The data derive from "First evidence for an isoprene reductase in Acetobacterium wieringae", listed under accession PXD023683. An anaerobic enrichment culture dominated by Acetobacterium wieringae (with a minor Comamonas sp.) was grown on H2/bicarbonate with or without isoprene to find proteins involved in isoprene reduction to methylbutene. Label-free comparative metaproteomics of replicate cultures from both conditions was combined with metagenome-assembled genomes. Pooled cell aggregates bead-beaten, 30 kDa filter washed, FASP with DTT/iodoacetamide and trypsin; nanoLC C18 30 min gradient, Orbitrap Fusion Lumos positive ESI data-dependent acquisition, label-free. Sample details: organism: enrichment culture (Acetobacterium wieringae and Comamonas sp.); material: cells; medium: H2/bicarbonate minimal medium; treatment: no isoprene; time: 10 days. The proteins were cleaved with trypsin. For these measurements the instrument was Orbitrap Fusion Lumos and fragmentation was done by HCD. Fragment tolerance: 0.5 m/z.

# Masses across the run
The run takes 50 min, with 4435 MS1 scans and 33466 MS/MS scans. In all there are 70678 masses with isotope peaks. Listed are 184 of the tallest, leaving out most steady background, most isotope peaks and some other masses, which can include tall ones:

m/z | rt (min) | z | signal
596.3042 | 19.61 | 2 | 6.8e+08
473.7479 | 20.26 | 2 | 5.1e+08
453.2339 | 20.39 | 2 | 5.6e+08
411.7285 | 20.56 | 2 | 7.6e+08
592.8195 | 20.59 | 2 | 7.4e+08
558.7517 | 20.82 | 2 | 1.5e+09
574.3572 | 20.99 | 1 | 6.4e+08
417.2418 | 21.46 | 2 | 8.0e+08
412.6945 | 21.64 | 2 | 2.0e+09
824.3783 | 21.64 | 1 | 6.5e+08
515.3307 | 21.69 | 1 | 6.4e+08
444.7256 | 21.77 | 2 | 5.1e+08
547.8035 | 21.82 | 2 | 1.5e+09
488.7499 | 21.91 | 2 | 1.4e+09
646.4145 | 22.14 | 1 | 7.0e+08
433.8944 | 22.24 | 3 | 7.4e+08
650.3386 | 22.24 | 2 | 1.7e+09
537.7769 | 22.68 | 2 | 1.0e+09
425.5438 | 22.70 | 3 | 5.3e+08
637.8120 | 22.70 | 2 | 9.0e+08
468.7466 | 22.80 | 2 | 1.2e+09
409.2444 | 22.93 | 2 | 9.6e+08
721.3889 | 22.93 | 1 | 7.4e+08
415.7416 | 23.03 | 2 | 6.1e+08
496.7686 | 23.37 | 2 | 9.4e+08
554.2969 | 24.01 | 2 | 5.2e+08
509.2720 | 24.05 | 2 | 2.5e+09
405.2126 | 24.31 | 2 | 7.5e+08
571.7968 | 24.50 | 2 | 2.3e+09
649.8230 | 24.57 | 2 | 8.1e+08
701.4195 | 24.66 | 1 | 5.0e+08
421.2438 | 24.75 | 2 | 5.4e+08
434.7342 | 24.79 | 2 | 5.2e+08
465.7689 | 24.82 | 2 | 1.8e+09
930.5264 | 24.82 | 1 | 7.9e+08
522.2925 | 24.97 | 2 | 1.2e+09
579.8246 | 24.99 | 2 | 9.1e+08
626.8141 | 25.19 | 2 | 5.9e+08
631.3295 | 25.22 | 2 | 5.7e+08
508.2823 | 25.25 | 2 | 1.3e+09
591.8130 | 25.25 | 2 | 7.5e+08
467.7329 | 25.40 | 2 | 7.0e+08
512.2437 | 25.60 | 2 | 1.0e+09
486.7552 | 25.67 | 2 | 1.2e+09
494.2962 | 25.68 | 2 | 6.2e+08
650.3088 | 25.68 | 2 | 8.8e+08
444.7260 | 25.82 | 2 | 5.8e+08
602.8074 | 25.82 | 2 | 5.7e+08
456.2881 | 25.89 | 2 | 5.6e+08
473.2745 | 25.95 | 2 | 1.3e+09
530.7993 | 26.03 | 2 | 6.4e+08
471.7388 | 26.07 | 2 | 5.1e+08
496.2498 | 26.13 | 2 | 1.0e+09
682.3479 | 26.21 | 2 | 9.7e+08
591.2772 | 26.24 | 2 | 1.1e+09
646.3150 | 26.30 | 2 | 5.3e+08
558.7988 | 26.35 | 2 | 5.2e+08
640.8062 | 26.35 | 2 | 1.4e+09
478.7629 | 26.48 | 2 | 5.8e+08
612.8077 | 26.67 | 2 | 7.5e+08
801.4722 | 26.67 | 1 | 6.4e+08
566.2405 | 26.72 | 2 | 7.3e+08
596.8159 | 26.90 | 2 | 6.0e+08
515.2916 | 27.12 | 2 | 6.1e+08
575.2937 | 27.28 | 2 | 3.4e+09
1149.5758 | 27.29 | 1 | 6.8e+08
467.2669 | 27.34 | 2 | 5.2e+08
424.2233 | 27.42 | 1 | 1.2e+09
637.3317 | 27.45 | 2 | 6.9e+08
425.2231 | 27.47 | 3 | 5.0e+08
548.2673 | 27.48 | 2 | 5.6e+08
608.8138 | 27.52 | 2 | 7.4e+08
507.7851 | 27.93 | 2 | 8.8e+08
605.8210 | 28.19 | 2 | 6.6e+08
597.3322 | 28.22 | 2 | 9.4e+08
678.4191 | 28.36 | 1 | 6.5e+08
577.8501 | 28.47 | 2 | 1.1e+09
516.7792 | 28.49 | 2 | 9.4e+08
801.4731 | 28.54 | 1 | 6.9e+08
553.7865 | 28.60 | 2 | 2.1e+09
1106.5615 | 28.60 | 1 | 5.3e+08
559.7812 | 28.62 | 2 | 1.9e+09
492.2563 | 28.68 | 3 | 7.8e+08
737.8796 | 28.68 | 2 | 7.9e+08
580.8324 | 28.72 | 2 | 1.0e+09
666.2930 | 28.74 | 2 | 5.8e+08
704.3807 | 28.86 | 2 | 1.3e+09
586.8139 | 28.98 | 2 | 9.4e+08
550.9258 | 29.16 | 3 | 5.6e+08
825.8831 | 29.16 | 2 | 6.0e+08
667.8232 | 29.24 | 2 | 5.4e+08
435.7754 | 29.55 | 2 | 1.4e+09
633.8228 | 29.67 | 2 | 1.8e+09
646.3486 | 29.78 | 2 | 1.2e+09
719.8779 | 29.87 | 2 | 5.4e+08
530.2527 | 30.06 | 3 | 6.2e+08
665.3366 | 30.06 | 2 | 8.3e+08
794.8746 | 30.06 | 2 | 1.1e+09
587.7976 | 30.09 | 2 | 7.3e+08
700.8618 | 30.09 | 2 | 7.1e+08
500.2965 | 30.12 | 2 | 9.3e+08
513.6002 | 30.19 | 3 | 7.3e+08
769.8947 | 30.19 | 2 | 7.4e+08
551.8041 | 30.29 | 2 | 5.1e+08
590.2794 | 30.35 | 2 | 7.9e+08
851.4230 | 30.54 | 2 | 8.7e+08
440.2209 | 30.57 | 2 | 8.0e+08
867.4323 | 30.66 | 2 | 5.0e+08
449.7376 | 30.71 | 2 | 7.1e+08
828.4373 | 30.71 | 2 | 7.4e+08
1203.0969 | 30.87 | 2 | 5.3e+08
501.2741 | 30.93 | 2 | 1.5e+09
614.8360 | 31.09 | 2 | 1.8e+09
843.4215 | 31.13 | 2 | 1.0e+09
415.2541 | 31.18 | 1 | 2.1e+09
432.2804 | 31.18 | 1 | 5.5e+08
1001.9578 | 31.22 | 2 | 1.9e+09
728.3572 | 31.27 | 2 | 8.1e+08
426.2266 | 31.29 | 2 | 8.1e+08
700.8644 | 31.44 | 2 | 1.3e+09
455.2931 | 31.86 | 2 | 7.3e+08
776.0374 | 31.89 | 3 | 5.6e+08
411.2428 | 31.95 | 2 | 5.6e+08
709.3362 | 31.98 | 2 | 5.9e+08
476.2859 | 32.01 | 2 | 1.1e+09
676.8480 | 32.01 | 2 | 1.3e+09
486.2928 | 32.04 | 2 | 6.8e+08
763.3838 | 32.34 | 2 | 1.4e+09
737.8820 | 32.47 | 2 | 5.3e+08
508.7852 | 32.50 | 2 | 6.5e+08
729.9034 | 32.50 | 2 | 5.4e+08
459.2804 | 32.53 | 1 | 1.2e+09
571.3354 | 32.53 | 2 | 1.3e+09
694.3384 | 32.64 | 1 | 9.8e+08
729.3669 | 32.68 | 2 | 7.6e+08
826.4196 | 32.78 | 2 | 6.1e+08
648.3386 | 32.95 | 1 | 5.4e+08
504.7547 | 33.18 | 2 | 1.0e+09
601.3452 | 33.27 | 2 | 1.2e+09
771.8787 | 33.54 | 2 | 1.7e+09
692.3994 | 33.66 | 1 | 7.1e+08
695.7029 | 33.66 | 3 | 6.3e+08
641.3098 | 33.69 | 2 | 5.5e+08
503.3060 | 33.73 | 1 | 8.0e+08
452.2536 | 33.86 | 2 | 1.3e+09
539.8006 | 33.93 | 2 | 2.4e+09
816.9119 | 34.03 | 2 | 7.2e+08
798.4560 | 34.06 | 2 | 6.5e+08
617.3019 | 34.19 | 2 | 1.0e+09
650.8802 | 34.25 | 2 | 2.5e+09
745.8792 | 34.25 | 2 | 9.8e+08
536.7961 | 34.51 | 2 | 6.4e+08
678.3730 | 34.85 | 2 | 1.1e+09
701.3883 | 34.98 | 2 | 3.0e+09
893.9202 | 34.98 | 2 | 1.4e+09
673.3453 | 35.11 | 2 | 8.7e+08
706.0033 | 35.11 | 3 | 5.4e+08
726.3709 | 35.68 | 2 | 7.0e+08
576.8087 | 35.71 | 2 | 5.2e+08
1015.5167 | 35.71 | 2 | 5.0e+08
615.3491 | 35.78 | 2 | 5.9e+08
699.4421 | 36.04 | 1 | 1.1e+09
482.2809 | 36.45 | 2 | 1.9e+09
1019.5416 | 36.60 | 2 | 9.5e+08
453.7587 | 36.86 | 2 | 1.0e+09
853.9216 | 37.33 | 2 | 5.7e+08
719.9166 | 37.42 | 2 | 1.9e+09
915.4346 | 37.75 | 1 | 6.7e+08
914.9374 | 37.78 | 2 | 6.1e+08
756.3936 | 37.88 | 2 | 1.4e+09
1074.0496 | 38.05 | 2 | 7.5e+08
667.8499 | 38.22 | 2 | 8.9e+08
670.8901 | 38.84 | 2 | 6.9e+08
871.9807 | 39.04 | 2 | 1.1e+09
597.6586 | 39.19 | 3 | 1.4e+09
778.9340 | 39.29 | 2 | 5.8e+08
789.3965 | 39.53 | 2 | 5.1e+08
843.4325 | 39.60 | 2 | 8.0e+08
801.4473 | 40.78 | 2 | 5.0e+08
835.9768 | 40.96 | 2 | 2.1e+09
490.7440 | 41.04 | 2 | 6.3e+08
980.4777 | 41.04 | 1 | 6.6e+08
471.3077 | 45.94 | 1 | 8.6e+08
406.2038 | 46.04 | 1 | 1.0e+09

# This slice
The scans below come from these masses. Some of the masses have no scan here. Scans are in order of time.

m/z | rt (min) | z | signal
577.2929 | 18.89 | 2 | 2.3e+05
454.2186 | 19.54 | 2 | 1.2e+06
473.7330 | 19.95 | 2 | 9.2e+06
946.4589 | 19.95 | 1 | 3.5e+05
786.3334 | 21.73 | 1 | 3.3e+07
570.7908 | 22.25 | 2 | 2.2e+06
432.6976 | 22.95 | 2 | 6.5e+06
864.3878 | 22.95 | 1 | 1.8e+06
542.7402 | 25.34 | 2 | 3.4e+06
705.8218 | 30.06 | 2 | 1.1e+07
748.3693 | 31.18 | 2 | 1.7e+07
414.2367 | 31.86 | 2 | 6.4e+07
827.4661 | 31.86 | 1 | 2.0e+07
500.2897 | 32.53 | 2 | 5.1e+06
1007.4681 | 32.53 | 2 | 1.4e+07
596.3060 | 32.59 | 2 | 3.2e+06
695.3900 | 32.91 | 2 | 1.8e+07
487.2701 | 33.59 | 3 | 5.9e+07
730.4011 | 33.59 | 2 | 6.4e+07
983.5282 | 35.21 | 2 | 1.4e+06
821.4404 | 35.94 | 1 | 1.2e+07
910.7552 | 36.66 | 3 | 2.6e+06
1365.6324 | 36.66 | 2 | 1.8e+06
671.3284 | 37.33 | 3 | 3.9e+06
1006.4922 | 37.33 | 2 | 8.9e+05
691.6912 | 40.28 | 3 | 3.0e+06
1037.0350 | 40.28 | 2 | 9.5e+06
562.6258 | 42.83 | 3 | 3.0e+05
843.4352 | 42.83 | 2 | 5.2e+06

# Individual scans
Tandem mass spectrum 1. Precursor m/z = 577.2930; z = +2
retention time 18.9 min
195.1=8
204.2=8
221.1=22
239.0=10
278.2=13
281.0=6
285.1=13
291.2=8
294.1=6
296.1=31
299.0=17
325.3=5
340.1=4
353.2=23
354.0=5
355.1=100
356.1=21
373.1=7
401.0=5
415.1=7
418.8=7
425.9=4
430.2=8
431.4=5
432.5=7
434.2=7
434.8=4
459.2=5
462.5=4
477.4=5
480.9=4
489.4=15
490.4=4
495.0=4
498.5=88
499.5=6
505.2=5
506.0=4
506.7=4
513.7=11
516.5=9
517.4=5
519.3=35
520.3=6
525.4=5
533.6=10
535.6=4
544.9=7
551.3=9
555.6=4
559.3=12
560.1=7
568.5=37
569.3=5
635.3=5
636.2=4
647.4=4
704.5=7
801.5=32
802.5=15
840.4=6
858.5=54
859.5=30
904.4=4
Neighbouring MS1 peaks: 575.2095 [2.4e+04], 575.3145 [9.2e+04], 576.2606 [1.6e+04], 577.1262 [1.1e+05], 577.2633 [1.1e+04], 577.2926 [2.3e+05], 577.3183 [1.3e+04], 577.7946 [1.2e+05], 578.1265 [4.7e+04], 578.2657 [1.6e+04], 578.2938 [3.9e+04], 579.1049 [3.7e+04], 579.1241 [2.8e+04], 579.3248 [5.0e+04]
Suggested sequence: SAHGPGKPMSGK
Posterior probability: 99%
Assignments:
204.2,y2+
278.2,b3-H2O+
291.2,y3+
296.1,b3+
325.3,a4+
353.2,b4+
354.0,b4+ M+1
489.4,y10-H2O++ or b6-H2O+
498.5,y10++
519.3,y5+
520.3,y5+ M+1
568.5,precursor-H2O++
635.3,b7+
647.4,y6+
801.5,y8+
802.5,y8+ M+1
858.5,y9+
859.5,y9+ M+1

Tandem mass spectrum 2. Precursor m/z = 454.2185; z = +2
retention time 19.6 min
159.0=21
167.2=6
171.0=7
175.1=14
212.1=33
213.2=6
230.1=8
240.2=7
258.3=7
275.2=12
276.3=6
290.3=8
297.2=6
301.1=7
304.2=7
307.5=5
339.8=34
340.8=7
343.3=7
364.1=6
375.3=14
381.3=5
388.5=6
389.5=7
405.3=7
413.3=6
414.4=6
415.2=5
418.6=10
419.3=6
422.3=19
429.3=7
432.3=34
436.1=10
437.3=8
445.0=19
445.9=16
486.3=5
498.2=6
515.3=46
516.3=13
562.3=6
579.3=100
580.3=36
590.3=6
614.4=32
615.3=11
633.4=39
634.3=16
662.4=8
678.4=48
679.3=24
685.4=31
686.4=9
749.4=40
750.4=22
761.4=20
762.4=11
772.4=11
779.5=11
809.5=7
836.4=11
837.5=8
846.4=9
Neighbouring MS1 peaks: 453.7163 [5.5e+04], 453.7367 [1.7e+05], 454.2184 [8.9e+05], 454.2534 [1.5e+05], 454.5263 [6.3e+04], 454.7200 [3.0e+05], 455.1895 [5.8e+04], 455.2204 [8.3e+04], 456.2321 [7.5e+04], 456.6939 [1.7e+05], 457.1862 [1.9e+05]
Suggested sequence: ASAVM(+15.99)QER
Posterior probability: 99%
Assignments:
159.0,b2+
175.1,y1+
212.1,b3-H2O+
230.1,b3+
290.3,y4++
304.2,y2+
339.8,y5++
375.3,y6++
432.3,y3+
562.3,y4-NH3+
579.3,y4+
580.3,y4+ M+1
678.4,y5+
679.3,y5+ M+1
749.4,y6+
750.4,y6+ M+1
836.4,y7+

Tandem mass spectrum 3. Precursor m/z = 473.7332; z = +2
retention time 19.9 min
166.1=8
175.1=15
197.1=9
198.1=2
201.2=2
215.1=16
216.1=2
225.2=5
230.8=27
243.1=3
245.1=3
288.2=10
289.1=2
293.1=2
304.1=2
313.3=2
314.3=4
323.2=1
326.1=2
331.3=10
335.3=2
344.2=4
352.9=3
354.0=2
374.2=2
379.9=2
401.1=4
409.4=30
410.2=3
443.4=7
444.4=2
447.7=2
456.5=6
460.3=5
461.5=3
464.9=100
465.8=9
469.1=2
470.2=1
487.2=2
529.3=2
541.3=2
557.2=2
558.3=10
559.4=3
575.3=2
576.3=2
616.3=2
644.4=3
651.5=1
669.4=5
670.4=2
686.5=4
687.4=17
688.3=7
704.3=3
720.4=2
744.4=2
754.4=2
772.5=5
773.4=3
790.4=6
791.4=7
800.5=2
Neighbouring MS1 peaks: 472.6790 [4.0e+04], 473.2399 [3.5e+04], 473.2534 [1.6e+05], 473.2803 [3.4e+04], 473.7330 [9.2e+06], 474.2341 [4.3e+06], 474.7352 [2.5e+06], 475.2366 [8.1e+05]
Suggested sequence: ELEDERR
Posterior probability: 99%
Assignments:
175.1,y1+
215.1,a2+
225.2,b2-H2O+
243.1,b2+
288.2,y4++
314.3,y2-NH3+
331.3,y2+
344.2,a3+
409.4,y6++
443.4,y3-NH3+
444.4,y3-NH3+ M+1
460.3,y3+
464.9,precursor-H2O++
487.2,b4+
557.2,y4-H2O+
558.3,y4-NH3+
559.4,y4-NH3+ M+1
575.3,y4+
616.3,b5+
686.5,y5-H2O+
687.4,y5-NH3+
688.3,y5-NH3+ M+1
704.3,y5+
772.5,b6+
773.4,b6+ M+1
800.5,y6-NH3+

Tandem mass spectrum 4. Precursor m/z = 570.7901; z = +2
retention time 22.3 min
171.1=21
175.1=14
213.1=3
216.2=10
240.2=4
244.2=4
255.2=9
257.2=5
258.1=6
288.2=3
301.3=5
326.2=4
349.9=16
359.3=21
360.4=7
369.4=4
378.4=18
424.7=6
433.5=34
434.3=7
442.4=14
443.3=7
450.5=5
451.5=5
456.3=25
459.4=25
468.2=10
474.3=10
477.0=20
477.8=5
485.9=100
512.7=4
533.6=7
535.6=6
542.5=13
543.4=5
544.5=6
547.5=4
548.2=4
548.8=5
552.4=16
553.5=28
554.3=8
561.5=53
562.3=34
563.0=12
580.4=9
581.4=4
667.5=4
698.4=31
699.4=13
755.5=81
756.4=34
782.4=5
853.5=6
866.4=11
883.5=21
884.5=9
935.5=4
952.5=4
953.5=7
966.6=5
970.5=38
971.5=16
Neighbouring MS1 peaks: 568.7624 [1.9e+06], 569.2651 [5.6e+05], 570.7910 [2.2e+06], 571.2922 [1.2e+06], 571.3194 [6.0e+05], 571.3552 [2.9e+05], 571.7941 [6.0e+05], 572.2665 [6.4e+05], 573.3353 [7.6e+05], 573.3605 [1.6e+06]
Suggested sequence: GLSQGHSDAIR
Posterior probability: 99%
Assignments:
171.1,b2+
175.1,y1+
240.2,b3-H2O+
258.1,b3+
288.2,y2+
349.9,y6++
359.3,y3+
360.4,y3+ M+1
378.4,y7++
442.4,y8++
443.3,b5+
456.3,y4-H2O+
474.3,y4+
477.0,y9-H2O++
485.9,y9++
542.5,y10++
561.5,y5+
580.4,b6+
581.4,b6+ M+1
667.5,b7+
698.4,y6+
699.4,y6+ M+1
755.5,y7+
756.4,y7+ M+1
782.4,b8+
853.5,b9+
866.4,y8-NH3+
883.5,y8+
884.5,y8+ M+1
952.5,y9-H2O+
953.5,y9-NH3+
966.6,b10+
970.5,y9+
971.5,y9+ M+1

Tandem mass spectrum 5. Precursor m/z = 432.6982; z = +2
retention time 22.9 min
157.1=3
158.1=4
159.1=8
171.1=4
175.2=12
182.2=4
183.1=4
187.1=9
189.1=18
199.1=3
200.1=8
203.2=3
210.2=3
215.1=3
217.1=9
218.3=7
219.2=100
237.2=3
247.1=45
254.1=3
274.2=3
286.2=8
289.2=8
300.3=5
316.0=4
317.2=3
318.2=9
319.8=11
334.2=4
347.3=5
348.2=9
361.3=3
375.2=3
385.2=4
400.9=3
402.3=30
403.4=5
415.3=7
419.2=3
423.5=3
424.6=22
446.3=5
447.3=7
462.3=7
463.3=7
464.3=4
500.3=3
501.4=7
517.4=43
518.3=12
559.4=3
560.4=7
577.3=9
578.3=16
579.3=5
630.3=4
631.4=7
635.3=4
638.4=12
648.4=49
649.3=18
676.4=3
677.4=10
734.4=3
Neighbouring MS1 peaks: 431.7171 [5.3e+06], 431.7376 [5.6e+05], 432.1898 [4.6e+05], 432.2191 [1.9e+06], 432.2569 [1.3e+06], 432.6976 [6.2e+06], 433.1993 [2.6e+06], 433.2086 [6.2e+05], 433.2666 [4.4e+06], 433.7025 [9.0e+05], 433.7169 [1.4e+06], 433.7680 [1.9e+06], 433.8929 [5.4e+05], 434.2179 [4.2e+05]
Suggested sequence: DTMDQVR
Posterior probability: 99%
Assignments:
175.2,y1+
189.1,a2+
199.1,b2-H2O+
217.1,b2+
274.2,y2+
348.2,b3+
385.2,y3-NH3+
402.3,y3+
403.4,y3+ M+1
424.6,precursor-NH3++
463.3,b4+
500.3,y4-NH3+
517.4,y4+
518.3,y4+ M+1
630.3,y5-H2O+
631.4,y5-NH3+
648.4,y5+
649.3,y5+ M+1

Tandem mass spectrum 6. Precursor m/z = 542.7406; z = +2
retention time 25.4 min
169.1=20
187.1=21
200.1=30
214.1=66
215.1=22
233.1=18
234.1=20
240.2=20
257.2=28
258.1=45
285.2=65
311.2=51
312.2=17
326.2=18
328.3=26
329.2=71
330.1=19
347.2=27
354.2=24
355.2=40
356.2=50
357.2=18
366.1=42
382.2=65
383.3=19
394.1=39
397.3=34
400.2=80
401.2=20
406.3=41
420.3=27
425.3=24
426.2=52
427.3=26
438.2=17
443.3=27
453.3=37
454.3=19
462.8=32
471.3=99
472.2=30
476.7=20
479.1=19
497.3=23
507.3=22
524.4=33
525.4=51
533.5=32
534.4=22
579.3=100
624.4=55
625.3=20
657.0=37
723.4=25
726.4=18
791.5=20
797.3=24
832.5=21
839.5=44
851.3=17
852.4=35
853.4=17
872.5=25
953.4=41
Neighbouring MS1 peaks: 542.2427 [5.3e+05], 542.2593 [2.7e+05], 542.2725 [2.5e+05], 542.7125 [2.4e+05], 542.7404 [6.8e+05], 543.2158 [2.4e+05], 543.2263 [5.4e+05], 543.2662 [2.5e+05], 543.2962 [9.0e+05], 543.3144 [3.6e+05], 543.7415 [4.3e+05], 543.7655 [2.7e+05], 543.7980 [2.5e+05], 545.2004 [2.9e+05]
Suggested sequence: MTETDQFGR
Posterior probability: 90%
Assignments:
214.1,y2-H2O+
233.1,b2+
507.3,y4+
533.5,precursor-H2O++
723.4,y6+
852.4,y7+
953.4,y8+

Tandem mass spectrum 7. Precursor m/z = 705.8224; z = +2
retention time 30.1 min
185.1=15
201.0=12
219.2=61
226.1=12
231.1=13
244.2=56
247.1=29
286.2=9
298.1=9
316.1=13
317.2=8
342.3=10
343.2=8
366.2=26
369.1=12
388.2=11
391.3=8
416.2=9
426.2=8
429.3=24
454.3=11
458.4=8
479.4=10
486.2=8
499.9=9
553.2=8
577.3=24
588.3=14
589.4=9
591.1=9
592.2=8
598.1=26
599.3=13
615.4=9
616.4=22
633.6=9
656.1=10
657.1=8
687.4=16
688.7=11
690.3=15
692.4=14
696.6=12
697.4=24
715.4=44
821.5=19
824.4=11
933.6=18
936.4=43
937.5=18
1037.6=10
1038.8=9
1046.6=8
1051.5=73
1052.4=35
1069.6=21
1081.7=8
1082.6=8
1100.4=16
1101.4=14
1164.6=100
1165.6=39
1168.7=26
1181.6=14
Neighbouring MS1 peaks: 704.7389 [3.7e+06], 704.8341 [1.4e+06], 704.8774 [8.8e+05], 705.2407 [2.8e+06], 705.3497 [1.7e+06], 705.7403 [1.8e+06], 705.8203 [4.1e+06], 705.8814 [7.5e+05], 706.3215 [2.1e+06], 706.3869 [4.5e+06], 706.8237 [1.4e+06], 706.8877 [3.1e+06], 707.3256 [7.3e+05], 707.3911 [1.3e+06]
Suggested sequence: FVIDDEDSVSER
Posterior probability: 99%
Assignments:
219.2,a2+
247.1,b2+
286.2,y2-H2O+
342.3,b3-H2O+
391.3,y3+
458.4,b4-NH3+
577.3,y5+
692.4,y6+
821.5,y7+
936.4,y8+
937.5,y8+ M+1
1051.5,y9+
1052.4,y9+ M+1
1164.6,y10+
1165.6,y10+ M+1

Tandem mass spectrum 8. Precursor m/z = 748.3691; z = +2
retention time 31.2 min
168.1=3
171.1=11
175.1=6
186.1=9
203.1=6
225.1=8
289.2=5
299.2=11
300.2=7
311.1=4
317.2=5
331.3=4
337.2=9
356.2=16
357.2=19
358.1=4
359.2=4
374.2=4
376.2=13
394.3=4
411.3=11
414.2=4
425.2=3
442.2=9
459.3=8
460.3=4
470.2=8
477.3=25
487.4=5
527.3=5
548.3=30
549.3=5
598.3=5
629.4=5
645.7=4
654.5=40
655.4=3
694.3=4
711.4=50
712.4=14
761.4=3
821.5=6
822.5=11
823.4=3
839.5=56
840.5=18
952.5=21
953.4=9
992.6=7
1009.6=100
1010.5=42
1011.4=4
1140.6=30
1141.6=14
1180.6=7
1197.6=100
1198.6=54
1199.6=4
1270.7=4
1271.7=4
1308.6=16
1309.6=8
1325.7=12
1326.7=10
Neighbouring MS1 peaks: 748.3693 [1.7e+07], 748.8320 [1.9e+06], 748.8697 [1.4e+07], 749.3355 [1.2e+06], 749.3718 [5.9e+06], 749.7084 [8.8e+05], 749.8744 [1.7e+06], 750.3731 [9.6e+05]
Suggested sequence: GIQGMGLQYATSNR
Posterior probability: 99%
Assignments:
171.1,b2+
175.1,y1+
289.2,y2+
299.2,b3+
356.2,b4+
376.2,y3+
411.3,y7-H2O++
470.2,b5-NH3+
477.3,y4+
487.4,b5+
527.3,b6-NH3+
548.3,y5+
549.3,y5+ M+1
629.4,a7+
654.5,y12-H2O++
694.3,y6-NH3+
711.4,y6+
712.4,y6+ M+1
821.5,y7-H2O+
822.5,y7-NH3+
823.4,y7-NH3+ M+1
839.5,y7+
840.5,y7+ M+1
952.5,y8+
953.4,y8+ M+1
992.6,y9-NH3+
1009.6,y9+
1010.5,y9+ M+1
1140.6,y10+
1141.6,y10+ M+1
1180.6,y11-NH3+
1197.6,y11+
1198.6,y11+ M+1
1308.6,y12-NH3+
1309.6,y12-NH3+ M+1
1325.7,y12+
1326.7,y12+ M+1

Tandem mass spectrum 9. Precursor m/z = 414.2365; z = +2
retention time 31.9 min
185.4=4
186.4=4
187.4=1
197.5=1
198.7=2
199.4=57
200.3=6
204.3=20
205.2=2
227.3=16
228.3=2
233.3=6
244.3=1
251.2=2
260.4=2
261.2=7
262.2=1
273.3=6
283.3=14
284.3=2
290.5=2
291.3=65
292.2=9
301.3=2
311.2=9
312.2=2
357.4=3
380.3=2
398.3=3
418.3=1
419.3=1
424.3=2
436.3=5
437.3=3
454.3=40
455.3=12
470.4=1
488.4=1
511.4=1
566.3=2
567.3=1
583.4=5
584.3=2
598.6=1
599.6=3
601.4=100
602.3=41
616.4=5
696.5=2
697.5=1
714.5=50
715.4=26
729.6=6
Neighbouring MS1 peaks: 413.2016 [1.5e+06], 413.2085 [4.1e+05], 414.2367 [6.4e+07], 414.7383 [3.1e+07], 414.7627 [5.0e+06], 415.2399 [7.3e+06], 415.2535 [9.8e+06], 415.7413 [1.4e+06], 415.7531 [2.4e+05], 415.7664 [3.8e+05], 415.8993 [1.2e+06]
Suggested sequence: ILFYSGK
Posterior probability: 98%
Assignments:
199.4,a2+
204.3,y2+
227.3,b2+
273.3,y3-H2O+
291.3,y3+
436.3,y4-H2O+
454.3,y4+
455.3,y4+ M+1
583.4,y5-H2O+
601.4,y5+
602.3,y5+ M+1
696.5,y6-H2O+
714.5,y6+
715.4,y6+ M+1

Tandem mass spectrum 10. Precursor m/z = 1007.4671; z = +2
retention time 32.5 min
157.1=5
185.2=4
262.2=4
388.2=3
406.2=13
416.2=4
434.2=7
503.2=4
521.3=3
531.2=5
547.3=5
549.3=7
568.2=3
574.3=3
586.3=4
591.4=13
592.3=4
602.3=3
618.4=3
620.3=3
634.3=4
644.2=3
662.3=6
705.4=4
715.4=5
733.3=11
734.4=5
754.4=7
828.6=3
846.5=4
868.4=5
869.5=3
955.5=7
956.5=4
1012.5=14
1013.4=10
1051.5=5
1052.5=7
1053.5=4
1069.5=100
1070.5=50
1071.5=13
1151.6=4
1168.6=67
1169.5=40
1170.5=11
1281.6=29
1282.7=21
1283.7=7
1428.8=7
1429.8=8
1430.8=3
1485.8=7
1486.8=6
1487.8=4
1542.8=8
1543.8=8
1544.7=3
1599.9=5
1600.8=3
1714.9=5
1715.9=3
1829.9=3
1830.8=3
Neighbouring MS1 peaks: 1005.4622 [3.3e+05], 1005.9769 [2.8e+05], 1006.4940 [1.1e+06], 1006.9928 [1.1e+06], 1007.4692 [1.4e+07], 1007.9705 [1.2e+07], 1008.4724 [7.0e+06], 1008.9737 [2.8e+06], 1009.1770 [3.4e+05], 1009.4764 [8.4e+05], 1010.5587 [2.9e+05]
Suggested sequence: ALDN(+0.98)GGGFIVGGSNYGQGSSR
Posterior probability: 95%
Assignments:
185.2,b2+
262.2,y2+
388.2,y4-H2O+
406.2,y4+
568.2,b7-H2O+
574.3,y6-NH3+
586.3,b7+
591.4,y6+
592.3,y6+ M+1
705.4,a8+
715.4,b8-H2O+
733.3,b8+
734.4,b8+ M+1
754.4,y7+
828.6,b9-H2O+
846.5,b9+
868.4,y8+
869.5,y8+ M+1
955.5,y9+
956.5,y9+ M+1
1012.5,y10+
1013.4,y10+ M+1
1051.5,y11-H2O+
1052.5,y11-NH3+
1053.5,y11-NH3+ M+1
1069.5,y11+
1070.5,y11+ M+1
1151.6,y12-NH3+
1168.6,y12+
1169.5,y12+ M+1
1281.6,y13+
1282.7,y13+ M+1
1428.8,y14+
1429.8,y14+ M+1
1485.8,y15+
1486.8,y15+ M+1
1542.8,y16+
1543.8,y16+ M+1
1599.9,y17+
1600.8,y17+ M+1
1714.9,y18+
1715.9,y18+ M+1
1829.9,y19+
1830.8,y19+ M+1

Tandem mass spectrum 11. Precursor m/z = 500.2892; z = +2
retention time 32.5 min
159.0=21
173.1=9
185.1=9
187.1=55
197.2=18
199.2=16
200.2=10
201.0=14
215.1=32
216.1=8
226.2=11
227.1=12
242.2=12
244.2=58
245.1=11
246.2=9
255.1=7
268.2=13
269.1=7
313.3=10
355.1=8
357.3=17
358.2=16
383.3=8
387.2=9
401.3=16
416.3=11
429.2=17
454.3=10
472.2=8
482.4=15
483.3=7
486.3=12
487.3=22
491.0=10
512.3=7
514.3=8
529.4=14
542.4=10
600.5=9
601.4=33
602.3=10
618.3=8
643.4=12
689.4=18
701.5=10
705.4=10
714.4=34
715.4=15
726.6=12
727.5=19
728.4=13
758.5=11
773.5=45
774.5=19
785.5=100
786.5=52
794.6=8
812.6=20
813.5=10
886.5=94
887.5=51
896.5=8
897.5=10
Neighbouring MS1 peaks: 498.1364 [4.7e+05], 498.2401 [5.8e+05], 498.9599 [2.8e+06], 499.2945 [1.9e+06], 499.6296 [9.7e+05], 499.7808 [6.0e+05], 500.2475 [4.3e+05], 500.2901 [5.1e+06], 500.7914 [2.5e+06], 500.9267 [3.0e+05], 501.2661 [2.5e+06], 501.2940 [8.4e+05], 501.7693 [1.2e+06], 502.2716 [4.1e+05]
Suggested sequence: ITALDELPK
Posterior probability: 99%
Assignments:
187.1,a2+
197.2,b2-H2O+
215.1,b2+
226.2,y2-H2O+
244.2,y2+
268.2,b3-H2O+
357.3,y3+
486.3,y4+
514.3,b5+
601.4,y5+
602.3,y5+ M+1
643.4,b6+
714.4,y6+
715.4,y6+ M+1
785.5,y7+
786.5,y7+ M+1
886.5,y8+
887.5,y8+ M+1

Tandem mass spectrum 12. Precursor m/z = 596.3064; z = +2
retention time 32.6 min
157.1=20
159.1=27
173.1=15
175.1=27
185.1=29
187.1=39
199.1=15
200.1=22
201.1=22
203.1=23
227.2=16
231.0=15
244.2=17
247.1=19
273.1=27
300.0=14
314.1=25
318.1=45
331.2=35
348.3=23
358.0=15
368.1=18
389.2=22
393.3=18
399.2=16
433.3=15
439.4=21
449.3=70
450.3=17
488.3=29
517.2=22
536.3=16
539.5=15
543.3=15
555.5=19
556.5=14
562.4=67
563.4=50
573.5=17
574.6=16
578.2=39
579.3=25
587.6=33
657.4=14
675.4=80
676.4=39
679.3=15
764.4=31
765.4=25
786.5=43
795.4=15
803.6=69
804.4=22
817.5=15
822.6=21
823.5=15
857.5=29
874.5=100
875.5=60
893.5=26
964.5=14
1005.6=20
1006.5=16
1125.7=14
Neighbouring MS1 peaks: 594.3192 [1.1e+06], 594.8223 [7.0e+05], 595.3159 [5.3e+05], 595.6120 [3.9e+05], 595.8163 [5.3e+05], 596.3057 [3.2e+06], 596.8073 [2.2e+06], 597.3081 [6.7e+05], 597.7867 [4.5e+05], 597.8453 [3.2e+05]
Suggested sequence: DAMAQILTNSK
Posterior probability: 95%
Assignments:
159.1,a2+
187.1,b2+
300.0,b3-H2O+
318.1,b3+
348.3,y3+
389.2,b4+
449.3,y4+
450.3,y4+ M+1
517.2,b5+
562.4,y5+
587.6,precursor-H2O++
675.4,y6+
676.4,y6+ M+1
803.6,y7+
804.4,y7+ M+1
857.5,y8-NH3+
874.5,y8+
875.5,y8+ M+1
1005.6,y9+
1006.5,y9+ M+1

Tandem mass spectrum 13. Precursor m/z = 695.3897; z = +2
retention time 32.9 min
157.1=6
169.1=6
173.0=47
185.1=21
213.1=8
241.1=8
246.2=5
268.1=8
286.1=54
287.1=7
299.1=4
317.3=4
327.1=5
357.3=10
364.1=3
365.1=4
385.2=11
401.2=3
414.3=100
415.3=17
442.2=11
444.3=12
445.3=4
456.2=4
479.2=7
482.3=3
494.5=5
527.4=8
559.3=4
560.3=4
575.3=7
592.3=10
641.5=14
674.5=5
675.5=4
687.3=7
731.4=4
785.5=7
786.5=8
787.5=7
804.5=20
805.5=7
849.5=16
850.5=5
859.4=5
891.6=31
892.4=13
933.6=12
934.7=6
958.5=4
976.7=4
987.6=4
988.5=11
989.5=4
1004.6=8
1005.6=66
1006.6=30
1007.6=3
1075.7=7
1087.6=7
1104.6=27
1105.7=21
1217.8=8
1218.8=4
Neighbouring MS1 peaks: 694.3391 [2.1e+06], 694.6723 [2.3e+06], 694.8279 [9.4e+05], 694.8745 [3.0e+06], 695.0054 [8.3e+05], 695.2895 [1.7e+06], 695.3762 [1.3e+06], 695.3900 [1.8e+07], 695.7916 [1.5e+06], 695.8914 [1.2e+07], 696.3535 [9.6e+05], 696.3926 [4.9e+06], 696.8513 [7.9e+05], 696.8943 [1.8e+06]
Suggested sequence: TALVNSYNIPAVK
Posterior probability: 99%
Assignments:
173.0,b2+
246.2,y2+
268.1,b3-H2O+
286.1,b3+
317.3,y3+
357.3,a4+
385.2,b4+
414.3,y4+
415.3,y4+ M+1
482.3,b5-NH3+
527.4,y5+
641.5,y6+
731.4,b7-H2O+
786.5,y7-H2O+
804.5,y7+
805.5,y7+ M+1
891.6,y8+
892.4,y8+ M+1
958.5,b9-H2O+
976.7,b9+
987.6,y9-H2O+
988.5,y9-NH3+
989.5,y9-NH3+ M+1
1005.6,y9+
1006.6,y9+ M+1
1087.6,y10-NH3+
1104.6,y10+
1105.7,y10+ M+1
1217.8,y11+
1218.8,y11+ M+1

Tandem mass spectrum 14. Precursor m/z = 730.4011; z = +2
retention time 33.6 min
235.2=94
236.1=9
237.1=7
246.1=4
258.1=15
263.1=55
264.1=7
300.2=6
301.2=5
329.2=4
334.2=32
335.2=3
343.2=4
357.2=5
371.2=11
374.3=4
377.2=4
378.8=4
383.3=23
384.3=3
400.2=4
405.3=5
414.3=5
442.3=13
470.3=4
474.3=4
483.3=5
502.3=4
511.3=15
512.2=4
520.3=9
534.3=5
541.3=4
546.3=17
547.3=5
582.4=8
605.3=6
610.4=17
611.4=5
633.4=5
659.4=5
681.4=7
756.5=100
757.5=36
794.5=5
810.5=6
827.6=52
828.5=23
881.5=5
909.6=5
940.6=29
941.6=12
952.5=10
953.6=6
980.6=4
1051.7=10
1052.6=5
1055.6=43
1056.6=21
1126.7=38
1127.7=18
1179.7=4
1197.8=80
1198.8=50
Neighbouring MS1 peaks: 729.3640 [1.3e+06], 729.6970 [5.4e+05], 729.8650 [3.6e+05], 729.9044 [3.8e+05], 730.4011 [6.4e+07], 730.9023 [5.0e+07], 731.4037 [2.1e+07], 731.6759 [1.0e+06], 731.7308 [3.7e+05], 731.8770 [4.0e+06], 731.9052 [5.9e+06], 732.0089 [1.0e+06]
Suggested sequence: YVAADLAPLYHVK
Posterior probability: 99%
Assignments:
235.2,a2+
263.1,b2+
334.2,b3+
377.2,a4+
378.8,y6++
383.3,y3+
384.3,y3+ M+1
405.3,b4+
414.3,y7++
502.3,b5-H2O+
520.3,b5+
546.3,y4+
547.3,y4+ M+1
605.3,a6+
633.4,b6+
659.4,y5+
756.5,y6+
757.5,y6+ M+1
810.5,y7-NH3+
827.6,y7+
828.5,y7+ M+1
940.6,y8+
941.6,y8+ M+1
1055.6,y9+
1056.6,y9+ M+1
1126.7,y10+
1127.7,y10+ M+1
1179.7,y11-H2O+
1197.8,y11+
1198.8,y11+ M+1

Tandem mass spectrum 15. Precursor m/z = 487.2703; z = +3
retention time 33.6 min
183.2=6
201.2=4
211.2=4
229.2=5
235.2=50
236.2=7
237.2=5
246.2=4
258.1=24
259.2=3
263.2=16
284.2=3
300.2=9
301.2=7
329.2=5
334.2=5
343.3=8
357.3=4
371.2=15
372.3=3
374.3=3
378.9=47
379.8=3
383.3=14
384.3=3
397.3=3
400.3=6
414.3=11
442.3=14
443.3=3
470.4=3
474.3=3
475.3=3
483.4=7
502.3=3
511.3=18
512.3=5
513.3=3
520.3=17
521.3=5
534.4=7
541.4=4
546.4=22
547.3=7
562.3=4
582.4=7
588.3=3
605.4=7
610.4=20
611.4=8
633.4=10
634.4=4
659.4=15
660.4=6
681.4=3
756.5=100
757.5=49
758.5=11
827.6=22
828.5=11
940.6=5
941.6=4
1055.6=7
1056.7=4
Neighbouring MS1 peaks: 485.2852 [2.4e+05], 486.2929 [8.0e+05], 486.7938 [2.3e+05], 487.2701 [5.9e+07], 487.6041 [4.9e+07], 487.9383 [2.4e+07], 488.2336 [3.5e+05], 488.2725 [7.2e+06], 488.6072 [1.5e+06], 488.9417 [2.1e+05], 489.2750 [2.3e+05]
The same neutral mass as scan 14, at another charge and at about the same time. Recurring here: scan 14's y4+, y5+, y6+, y6++, y7+, y7++, y8+ and y9+.
Suggested sequence: YVAADLAPLYHVK
Posterior probability: 99%
Assignments:
229.2,y2-NH3+
235.2,a2+
246.2,y2+
263.2,b2+
334.2,b3+
378.9,y6++
383.3,y3+
384.3,y3+ M+1
414.3,y7++
502.3,b5-H2O+
520.3,b5+
521.3,b5+ M+1
546.4,y4+
547.3,y4+ M+1
633.4,b6+
634.4,b6+ M+1
659.4,y5+
660.4,y5+ M+1
756.5,y6+
757.5,y6+ M+1
827.6,y7+
828.5,y7+ M+1
940.6,y8+
941.6,y8+ M+1
1055.6,y9+
1056.7,y9+ M+1

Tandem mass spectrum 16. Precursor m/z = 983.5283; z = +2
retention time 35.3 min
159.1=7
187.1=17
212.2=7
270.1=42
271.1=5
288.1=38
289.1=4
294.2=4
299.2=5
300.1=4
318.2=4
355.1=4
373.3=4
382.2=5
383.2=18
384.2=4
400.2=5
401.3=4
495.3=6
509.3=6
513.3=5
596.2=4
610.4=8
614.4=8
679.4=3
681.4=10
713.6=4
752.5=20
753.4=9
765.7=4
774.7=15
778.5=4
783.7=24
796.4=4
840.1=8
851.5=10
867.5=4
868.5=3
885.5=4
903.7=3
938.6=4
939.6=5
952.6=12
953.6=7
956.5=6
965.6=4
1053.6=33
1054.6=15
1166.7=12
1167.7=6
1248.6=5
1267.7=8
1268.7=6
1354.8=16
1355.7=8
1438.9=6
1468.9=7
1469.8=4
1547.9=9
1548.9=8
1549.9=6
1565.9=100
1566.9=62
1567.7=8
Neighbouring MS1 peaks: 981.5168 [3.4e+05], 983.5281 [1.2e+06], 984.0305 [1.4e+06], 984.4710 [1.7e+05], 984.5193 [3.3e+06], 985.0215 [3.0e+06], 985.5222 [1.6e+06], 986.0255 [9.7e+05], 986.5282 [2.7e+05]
Suggested sequence: SVTIPNSTITTVAATNTFK
Posterior probability: 99%
Assignments:
159.1,a2+
187.1,b2+
270.1,b3-H2O+
288.1,b3+
294.2,y2+
373.3,a4+
383.2,b4-H2O+
401.3,b4+
509.3,y4+
610.4,y5+
681.4,y6+ or b7-H2O+
752.5,y7+
753.4,y7+ M+1
774.7,y15-H2O++
783.7,y15++
840.1,y16++
851.5,y8+
952.6,y9+
953.6,y9+ M+1
1053.6,y10+
1054.6,y10+ M+1
1166.7,y11+
1167.7,y11+ M+1
1354.8,y13+
1355.7,y13+ M+1
1468.9,y14+
1469.8,y14+ M+1
1547.9,y15-H2O+
1565.9,y15+
1566.9,y15+ M+1

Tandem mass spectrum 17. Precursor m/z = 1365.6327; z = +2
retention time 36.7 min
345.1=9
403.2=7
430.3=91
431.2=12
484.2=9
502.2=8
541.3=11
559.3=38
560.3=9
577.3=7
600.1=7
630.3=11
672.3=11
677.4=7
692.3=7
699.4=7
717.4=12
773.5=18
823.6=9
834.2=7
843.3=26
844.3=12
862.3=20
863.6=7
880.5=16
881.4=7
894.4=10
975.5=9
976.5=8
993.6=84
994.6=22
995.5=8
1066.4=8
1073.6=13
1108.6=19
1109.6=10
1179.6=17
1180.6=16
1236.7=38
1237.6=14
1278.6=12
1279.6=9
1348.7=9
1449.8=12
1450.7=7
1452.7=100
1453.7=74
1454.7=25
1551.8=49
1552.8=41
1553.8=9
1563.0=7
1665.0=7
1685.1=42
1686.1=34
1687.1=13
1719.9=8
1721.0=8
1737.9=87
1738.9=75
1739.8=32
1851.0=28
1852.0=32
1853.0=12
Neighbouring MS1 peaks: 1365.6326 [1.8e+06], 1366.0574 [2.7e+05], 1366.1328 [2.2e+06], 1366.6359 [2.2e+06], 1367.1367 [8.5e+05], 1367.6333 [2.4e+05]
Suggested sequence: AVDSEQSYIWVSEGADGYTIEPGTR
Posterior probability: 99%
Assignments:
430.3,y4+
431.2,y4+ M+1
484.2,b5-H2O+
502.2,b5+
541.3,y5-H2O+
559.3,y5+
560.3,y5+ M+1
630.3,b6+
672.3,y6+
699.4,b7-H2O+
717.4,b7+
773.5,y7+
862.3,b8-H2O+
880.5,b8+
881.4,b8+ M+1
975.5,b9-H2O+ or y9-H2O+
993.6,y9+
994.6,y9+ M+1
1108.6,y10+
1109.6,y10+ M+1
1179.6,b10+ or y11+
1236.7,y12+
1237.6,y12+ M+1
1278.6,b11+
1279.6,b11+ M+1
1348.7,b12-NH3+ or y13-NH3+
1452.7,y14+
1453.7,y14+ M+1
1551.8,y15+
1552.8,y15+ M+1
1719.9,y16-H2O+ or b16-H2O+
1737.9,y16+
1738.9,y16+ M+1
1851.0,y17+
1852.0,y17+ M+1

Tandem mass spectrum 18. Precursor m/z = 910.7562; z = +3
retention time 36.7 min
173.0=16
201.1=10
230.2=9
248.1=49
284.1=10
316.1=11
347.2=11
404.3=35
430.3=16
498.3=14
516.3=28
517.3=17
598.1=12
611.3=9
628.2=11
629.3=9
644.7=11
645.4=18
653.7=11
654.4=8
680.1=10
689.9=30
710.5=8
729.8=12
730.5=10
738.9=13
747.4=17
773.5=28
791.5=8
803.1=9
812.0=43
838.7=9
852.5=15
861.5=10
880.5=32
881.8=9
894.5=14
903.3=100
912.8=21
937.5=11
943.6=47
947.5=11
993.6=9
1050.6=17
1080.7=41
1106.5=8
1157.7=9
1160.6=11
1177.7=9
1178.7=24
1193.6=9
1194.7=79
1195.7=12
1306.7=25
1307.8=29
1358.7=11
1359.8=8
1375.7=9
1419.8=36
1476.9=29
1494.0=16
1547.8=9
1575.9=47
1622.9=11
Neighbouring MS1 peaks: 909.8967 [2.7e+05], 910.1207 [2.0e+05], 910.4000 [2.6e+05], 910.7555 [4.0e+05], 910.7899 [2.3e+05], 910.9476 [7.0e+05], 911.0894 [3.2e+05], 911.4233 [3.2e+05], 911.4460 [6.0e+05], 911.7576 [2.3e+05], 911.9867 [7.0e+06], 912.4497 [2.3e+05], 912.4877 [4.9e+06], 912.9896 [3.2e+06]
The same neutral mass as scan 17, in a different charge state and at about the same time. Shared peaks include scan 17's b8+, y4+ and y7+.
Suggested sequence: AVDSEQSYIWVSEGADGYTIEPGTR
Posterior probability: 90%
Assignments:
430.3,y4+
654.4,y6-H2O+
738.9,b13-H2O++
773.5,y7+
803.1,b15-H2O++
812.0,b15++
852.5,a8+
880.5,b8+
993.6,y9+ or b9+
1622.9,b15+

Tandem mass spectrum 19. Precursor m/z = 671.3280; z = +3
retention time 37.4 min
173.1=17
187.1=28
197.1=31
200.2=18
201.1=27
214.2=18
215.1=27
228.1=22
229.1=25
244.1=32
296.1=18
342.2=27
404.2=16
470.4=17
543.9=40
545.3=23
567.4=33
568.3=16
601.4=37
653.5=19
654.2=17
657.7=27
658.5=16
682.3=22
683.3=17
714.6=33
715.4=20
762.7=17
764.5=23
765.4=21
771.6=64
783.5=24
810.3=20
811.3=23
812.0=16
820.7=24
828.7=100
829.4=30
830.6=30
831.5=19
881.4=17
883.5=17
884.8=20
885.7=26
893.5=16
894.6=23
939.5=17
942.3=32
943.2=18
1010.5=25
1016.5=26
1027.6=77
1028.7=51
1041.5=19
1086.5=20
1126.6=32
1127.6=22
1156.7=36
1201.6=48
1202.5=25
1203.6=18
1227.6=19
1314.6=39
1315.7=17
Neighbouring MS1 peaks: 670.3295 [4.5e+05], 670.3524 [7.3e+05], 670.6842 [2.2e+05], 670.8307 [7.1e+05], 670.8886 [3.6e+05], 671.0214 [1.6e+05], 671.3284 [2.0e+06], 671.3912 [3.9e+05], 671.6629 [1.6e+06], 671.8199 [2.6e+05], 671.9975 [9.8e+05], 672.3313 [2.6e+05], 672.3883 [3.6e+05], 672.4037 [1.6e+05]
Suggested sequence: GADINNILDFEKDYASAR
Posterior probability: 99%
Assignments:
228.1,y2-H2O+
229.1,y2-NH3+
244.1,b3+
404.2,y4+
470.4,y8++
543.9,y9++
567.4,y5+
568.3,y5+ M+1
601.4,y10++
682.3,y6+
714.6,y12++
771.6,y13++
783.5,a8+
810.3,y7+
811.3,b8+
828.7,y14++
884.8,y15++
939.5,y8+
942.3,y16++
1086.5,y9+
1201.6,y10+
1314.6,y11+
1315.7,y11+ M+1

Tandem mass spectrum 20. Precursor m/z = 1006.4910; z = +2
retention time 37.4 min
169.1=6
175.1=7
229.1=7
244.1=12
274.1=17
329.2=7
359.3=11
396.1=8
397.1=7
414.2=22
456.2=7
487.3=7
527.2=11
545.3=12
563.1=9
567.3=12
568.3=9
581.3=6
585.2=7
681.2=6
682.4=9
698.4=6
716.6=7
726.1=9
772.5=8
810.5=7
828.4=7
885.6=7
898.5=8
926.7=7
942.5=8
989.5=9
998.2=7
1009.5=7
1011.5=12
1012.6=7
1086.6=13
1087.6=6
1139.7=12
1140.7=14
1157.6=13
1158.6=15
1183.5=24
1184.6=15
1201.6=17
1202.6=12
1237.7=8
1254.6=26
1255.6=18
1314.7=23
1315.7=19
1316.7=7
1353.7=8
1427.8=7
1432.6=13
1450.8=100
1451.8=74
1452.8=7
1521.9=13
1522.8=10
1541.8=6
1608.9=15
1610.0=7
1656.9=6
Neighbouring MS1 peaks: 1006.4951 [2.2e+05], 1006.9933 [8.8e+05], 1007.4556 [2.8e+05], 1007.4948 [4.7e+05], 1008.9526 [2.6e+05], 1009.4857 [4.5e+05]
Same neutral mass as scan 19, in a different charge state and at about the same time. Shared peaks include that scan's b3+, y6+, y7+, y9+, y10+, y11+, y14++ and y16++.
Suggested sequence: GADINNILDFEKDYASAR
Posterior probability: 99%
Assignments:
175.1,y1+
244.1,b3+
329.2,a4+
567.3,y5+ or b6-H2O+
585.2,b6+
681.2,b7-NH3+
682.4,y6+
698.4,b7+
810.5,y7+
828.4,y14++
926.7,b9+
942.5,y16++
1086.6,y9+
1087.6,y9+ M+1
1183.5,y10-H2O+
1201.6,y10+
1314.7,y11+
1315.7,y11+ M+1
1541.8,y13+
1608.9,b14+
1610.0,b14+ M+1

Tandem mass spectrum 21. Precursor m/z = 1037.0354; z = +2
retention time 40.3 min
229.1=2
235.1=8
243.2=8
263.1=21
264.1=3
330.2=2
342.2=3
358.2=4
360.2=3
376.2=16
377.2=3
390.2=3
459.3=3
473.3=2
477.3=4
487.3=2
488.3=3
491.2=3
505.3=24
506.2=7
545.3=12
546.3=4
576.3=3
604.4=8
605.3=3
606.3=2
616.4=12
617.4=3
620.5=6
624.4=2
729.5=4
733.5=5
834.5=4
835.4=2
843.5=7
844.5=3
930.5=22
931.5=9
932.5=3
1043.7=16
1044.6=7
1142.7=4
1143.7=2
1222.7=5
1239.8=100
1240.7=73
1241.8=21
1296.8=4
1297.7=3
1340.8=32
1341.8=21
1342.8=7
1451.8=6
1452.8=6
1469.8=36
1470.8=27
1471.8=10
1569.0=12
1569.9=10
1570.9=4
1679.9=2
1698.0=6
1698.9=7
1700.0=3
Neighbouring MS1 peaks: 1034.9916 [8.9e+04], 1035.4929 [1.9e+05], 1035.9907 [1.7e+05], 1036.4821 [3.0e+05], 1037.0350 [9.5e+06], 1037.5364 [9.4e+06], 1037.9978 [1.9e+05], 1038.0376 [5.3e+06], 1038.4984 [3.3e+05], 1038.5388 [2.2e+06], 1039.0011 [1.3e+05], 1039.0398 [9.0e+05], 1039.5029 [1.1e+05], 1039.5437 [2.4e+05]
Suggested sequence: DFIEVETPVLSNLAGGANAR
Posterior probability: 99%
Assignments:
229.1,y2-NH3+
235.1,a2+
263.1,b2+
342.2,y3-H2O+
358.2,b3-H2O+
360.2,y3+
376.2,b3+
377.2,b3+ M+1
477.3,a4+
487.3,b4-H2O+
488.3,y5+
505.3,b4+
506.2,b4+ M+1
545.3,y6+
546.3,y6+ M+1
576.3,a5+
604.4,b5+
605.3,b5+ M+1
616.4,y7+
617.4,y7+ M+1
620.5,y13++
729.5,y8+
733.5,b6+
834.5,b7+
835.4,b7+ M+1
843.5,y9+
844.5,y9+ M+1
930.5,y10+
931.5,b8+
932.5,b8+ M+1
1043.7,y11+
1044.6,y11+ M+1
1142.7,y12+
1143.7,b10+
1222.7,y13-NH3+
1239.8,y13+
1240.7,y13+ M+1
1340.8,y14+
1341.8,y14+ M+1
1451.8,y15-H2O+
1452.8,y15-NH3+
1469.8,y15+
1470.8,y15+ M+1
1569.0,y16+
1569.9,y16+ M+1
1679.9,y17-H2O+
1698.0,y17+
1698.9,y17+ M+1

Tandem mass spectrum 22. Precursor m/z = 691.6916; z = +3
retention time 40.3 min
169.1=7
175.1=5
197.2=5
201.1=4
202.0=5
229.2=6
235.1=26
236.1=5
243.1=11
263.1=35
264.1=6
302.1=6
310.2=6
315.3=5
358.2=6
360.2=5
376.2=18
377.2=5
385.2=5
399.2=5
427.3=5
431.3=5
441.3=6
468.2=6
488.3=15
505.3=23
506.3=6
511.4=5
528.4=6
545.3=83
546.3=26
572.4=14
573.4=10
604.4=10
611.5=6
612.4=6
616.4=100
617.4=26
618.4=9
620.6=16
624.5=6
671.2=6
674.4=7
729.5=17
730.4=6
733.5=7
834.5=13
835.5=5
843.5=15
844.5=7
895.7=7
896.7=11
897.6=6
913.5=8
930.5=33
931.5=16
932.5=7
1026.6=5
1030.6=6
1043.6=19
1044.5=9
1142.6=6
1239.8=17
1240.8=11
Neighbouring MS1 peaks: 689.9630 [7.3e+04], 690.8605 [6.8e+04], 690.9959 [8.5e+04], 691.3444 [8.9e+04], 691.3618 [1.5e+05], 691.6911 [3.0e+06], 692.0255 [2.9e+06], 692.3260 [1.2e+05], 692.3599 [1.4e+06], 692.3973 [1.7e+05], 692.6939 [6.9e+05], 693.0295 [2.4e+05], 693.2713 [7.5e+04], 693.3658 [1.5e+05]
Same neutral mass as scan 21, at another charge and at about the same time. Recurring here: that scan's y7+, y8+, y9+, y10+, y11+, y12+, y13+ and y13++.
Suggested sequence: DFIEVETPVLSNLAGGANAR
Posterior probability: 99%
Assignments:
175.1,y1+
229.2,y2-NH3+
235.1,a2+
263.1,b2+
358.2,b3-H2O+
360.2,y3+
376.2,b3+
377.2,b3+ M+1
431.3,y4+
488.3,y5+
505.3,b4+
506.3,b4+ M+1
528.4,y6-NH3+
545.3,y6+
546.3,y6+ M+1
604.4,b5+
616.4,y7+
617.4,y7+ M+1
620.6,y13++
729.5,y8+
730.4,y8+ M+1
733.5,b6+
834.5,b7+
835.5,b7+ M+1
843.5,y9+
844.5,y9+ M+1
913.5,b8-H2O+ or y10-NH3+
930.5,y10+
1026.6,y11-NH3+
1030.6,b9+
1043.6,y11+
1044.5,y11+ M+1
1142.6,y12+
1239.8,y13+
1240.8,y13+ M+1

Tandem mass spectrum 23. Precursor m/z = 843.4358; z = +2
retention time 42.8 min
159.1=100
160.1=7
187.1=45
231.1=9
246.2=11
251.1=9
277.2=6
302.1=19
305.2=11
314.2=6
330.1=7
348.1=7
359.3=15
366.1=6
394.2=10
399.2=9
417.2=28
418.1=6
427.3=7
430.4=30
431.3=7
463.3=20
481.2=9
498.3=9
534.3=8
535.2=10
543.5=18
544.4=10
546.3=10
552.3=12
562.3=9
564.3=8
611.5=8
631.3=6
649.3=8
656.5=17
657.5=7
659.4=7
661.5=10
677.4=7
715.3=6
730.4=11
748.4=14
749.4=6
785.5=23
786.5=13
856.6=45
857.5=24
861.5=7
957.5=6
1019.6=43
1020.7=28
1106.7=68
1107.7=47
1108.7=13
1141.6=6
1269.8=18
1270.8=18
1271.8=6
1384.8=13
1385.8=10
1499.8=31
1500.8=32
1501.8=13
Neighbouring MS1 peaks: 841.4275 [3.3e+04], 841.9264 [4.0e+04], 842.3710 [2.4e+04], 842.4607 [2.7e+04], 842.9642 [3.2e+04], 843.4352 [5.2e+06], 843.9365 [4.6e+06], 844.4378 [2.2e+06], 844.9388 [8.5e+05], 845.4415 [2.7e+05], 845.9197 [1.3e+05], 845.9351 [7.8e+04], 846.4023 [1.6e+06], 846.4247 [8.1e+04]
Suggested sequence: SVDDYSYAELLALVK
Posterior probability: 99%
Assignments:
159.1,a2+
187.1,b2+
246.2,y2+
302.1,b3+
359.3,y3+
399.2,b4-H2O+
417.2,b4+
418.1,b4+ M+1
430.4,y4+
431.3,y4+ M+1
543.5,y5+
552.3,a5+
562.3,b5-H2O+
649.3,b6-H2O+
656.5,y6+
657.5,y6+ M+1
785.5,y7+
786.5,y7+ M+1
856.6,y8+
857.5,y8+ M+1
1019.6,y9+
1020.7,y9+ M+1
1106.7,y10+
1107.7,y10+ M+1
1269.8,y11+
1270.8,y11+ M+1
1384.8,y12+
1385.8,y12+ M+1
1499.8,y13+
1500.8,y13+ M+1

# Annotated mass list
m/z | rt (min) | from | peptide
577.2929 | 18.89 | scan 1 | SAHGPGKPMSGK
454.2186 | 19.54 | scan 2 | ASAVM(+15.99)QER
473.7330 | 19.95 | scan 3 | ELEDERR
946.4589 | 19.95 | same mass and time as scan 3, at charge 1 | ELEDERR
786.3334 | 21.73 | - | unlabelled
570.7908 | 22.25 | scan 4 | GLSQGHSDAIR
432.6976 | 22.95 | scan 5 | DTMDQVR
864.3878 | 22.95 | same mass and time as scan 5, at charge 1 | DTMDQVR
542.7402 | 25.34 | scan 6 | MTETDQFGR
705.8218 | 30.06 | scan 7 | FVIDDEDSVSER
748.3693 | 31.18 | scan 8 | GIQGMGLQYATSNR
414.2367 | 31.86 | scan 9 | ILFYSGK
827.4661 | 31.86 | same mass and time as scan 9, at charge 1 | ILFYSGK
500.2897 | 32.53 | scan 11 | ITALDELPK
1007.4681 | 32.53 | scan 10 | ALDN(+0.98)GGGFIVGGSNYGQGSSR
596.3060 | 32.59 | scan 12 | DAMAQILTNSK
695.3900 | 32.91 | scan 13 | TALVNSYNIPAVK
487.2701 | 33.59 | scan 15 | YVAADLAPLYHVK
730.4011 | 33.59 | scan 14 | YVAADLAPLYHVK
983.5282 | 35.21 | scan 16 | SVTIPNSTITTVAATNTFK
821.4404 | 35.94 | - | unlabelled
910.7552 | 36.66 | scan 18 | AVDSEQSYIWVSEGADGYTIEPGTR
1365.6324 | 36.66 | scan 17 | AVDSEQSYIWVSEGADGYTIEPGTR
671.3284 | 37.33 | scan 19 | GADINNILDFEKDYASAR
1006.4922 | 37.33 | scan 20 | GADINNILDFEKDYASAR
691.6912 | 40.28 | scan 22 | DFIEVETPVLSNLAGGANAR
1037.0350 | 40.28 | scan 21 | DFIEVETPVLSNLAGGANAR
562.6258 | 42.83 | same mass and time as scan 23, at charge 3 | SVDDYSYAELLALVK
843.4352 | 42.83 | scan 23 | SVDDYSYAELLALVK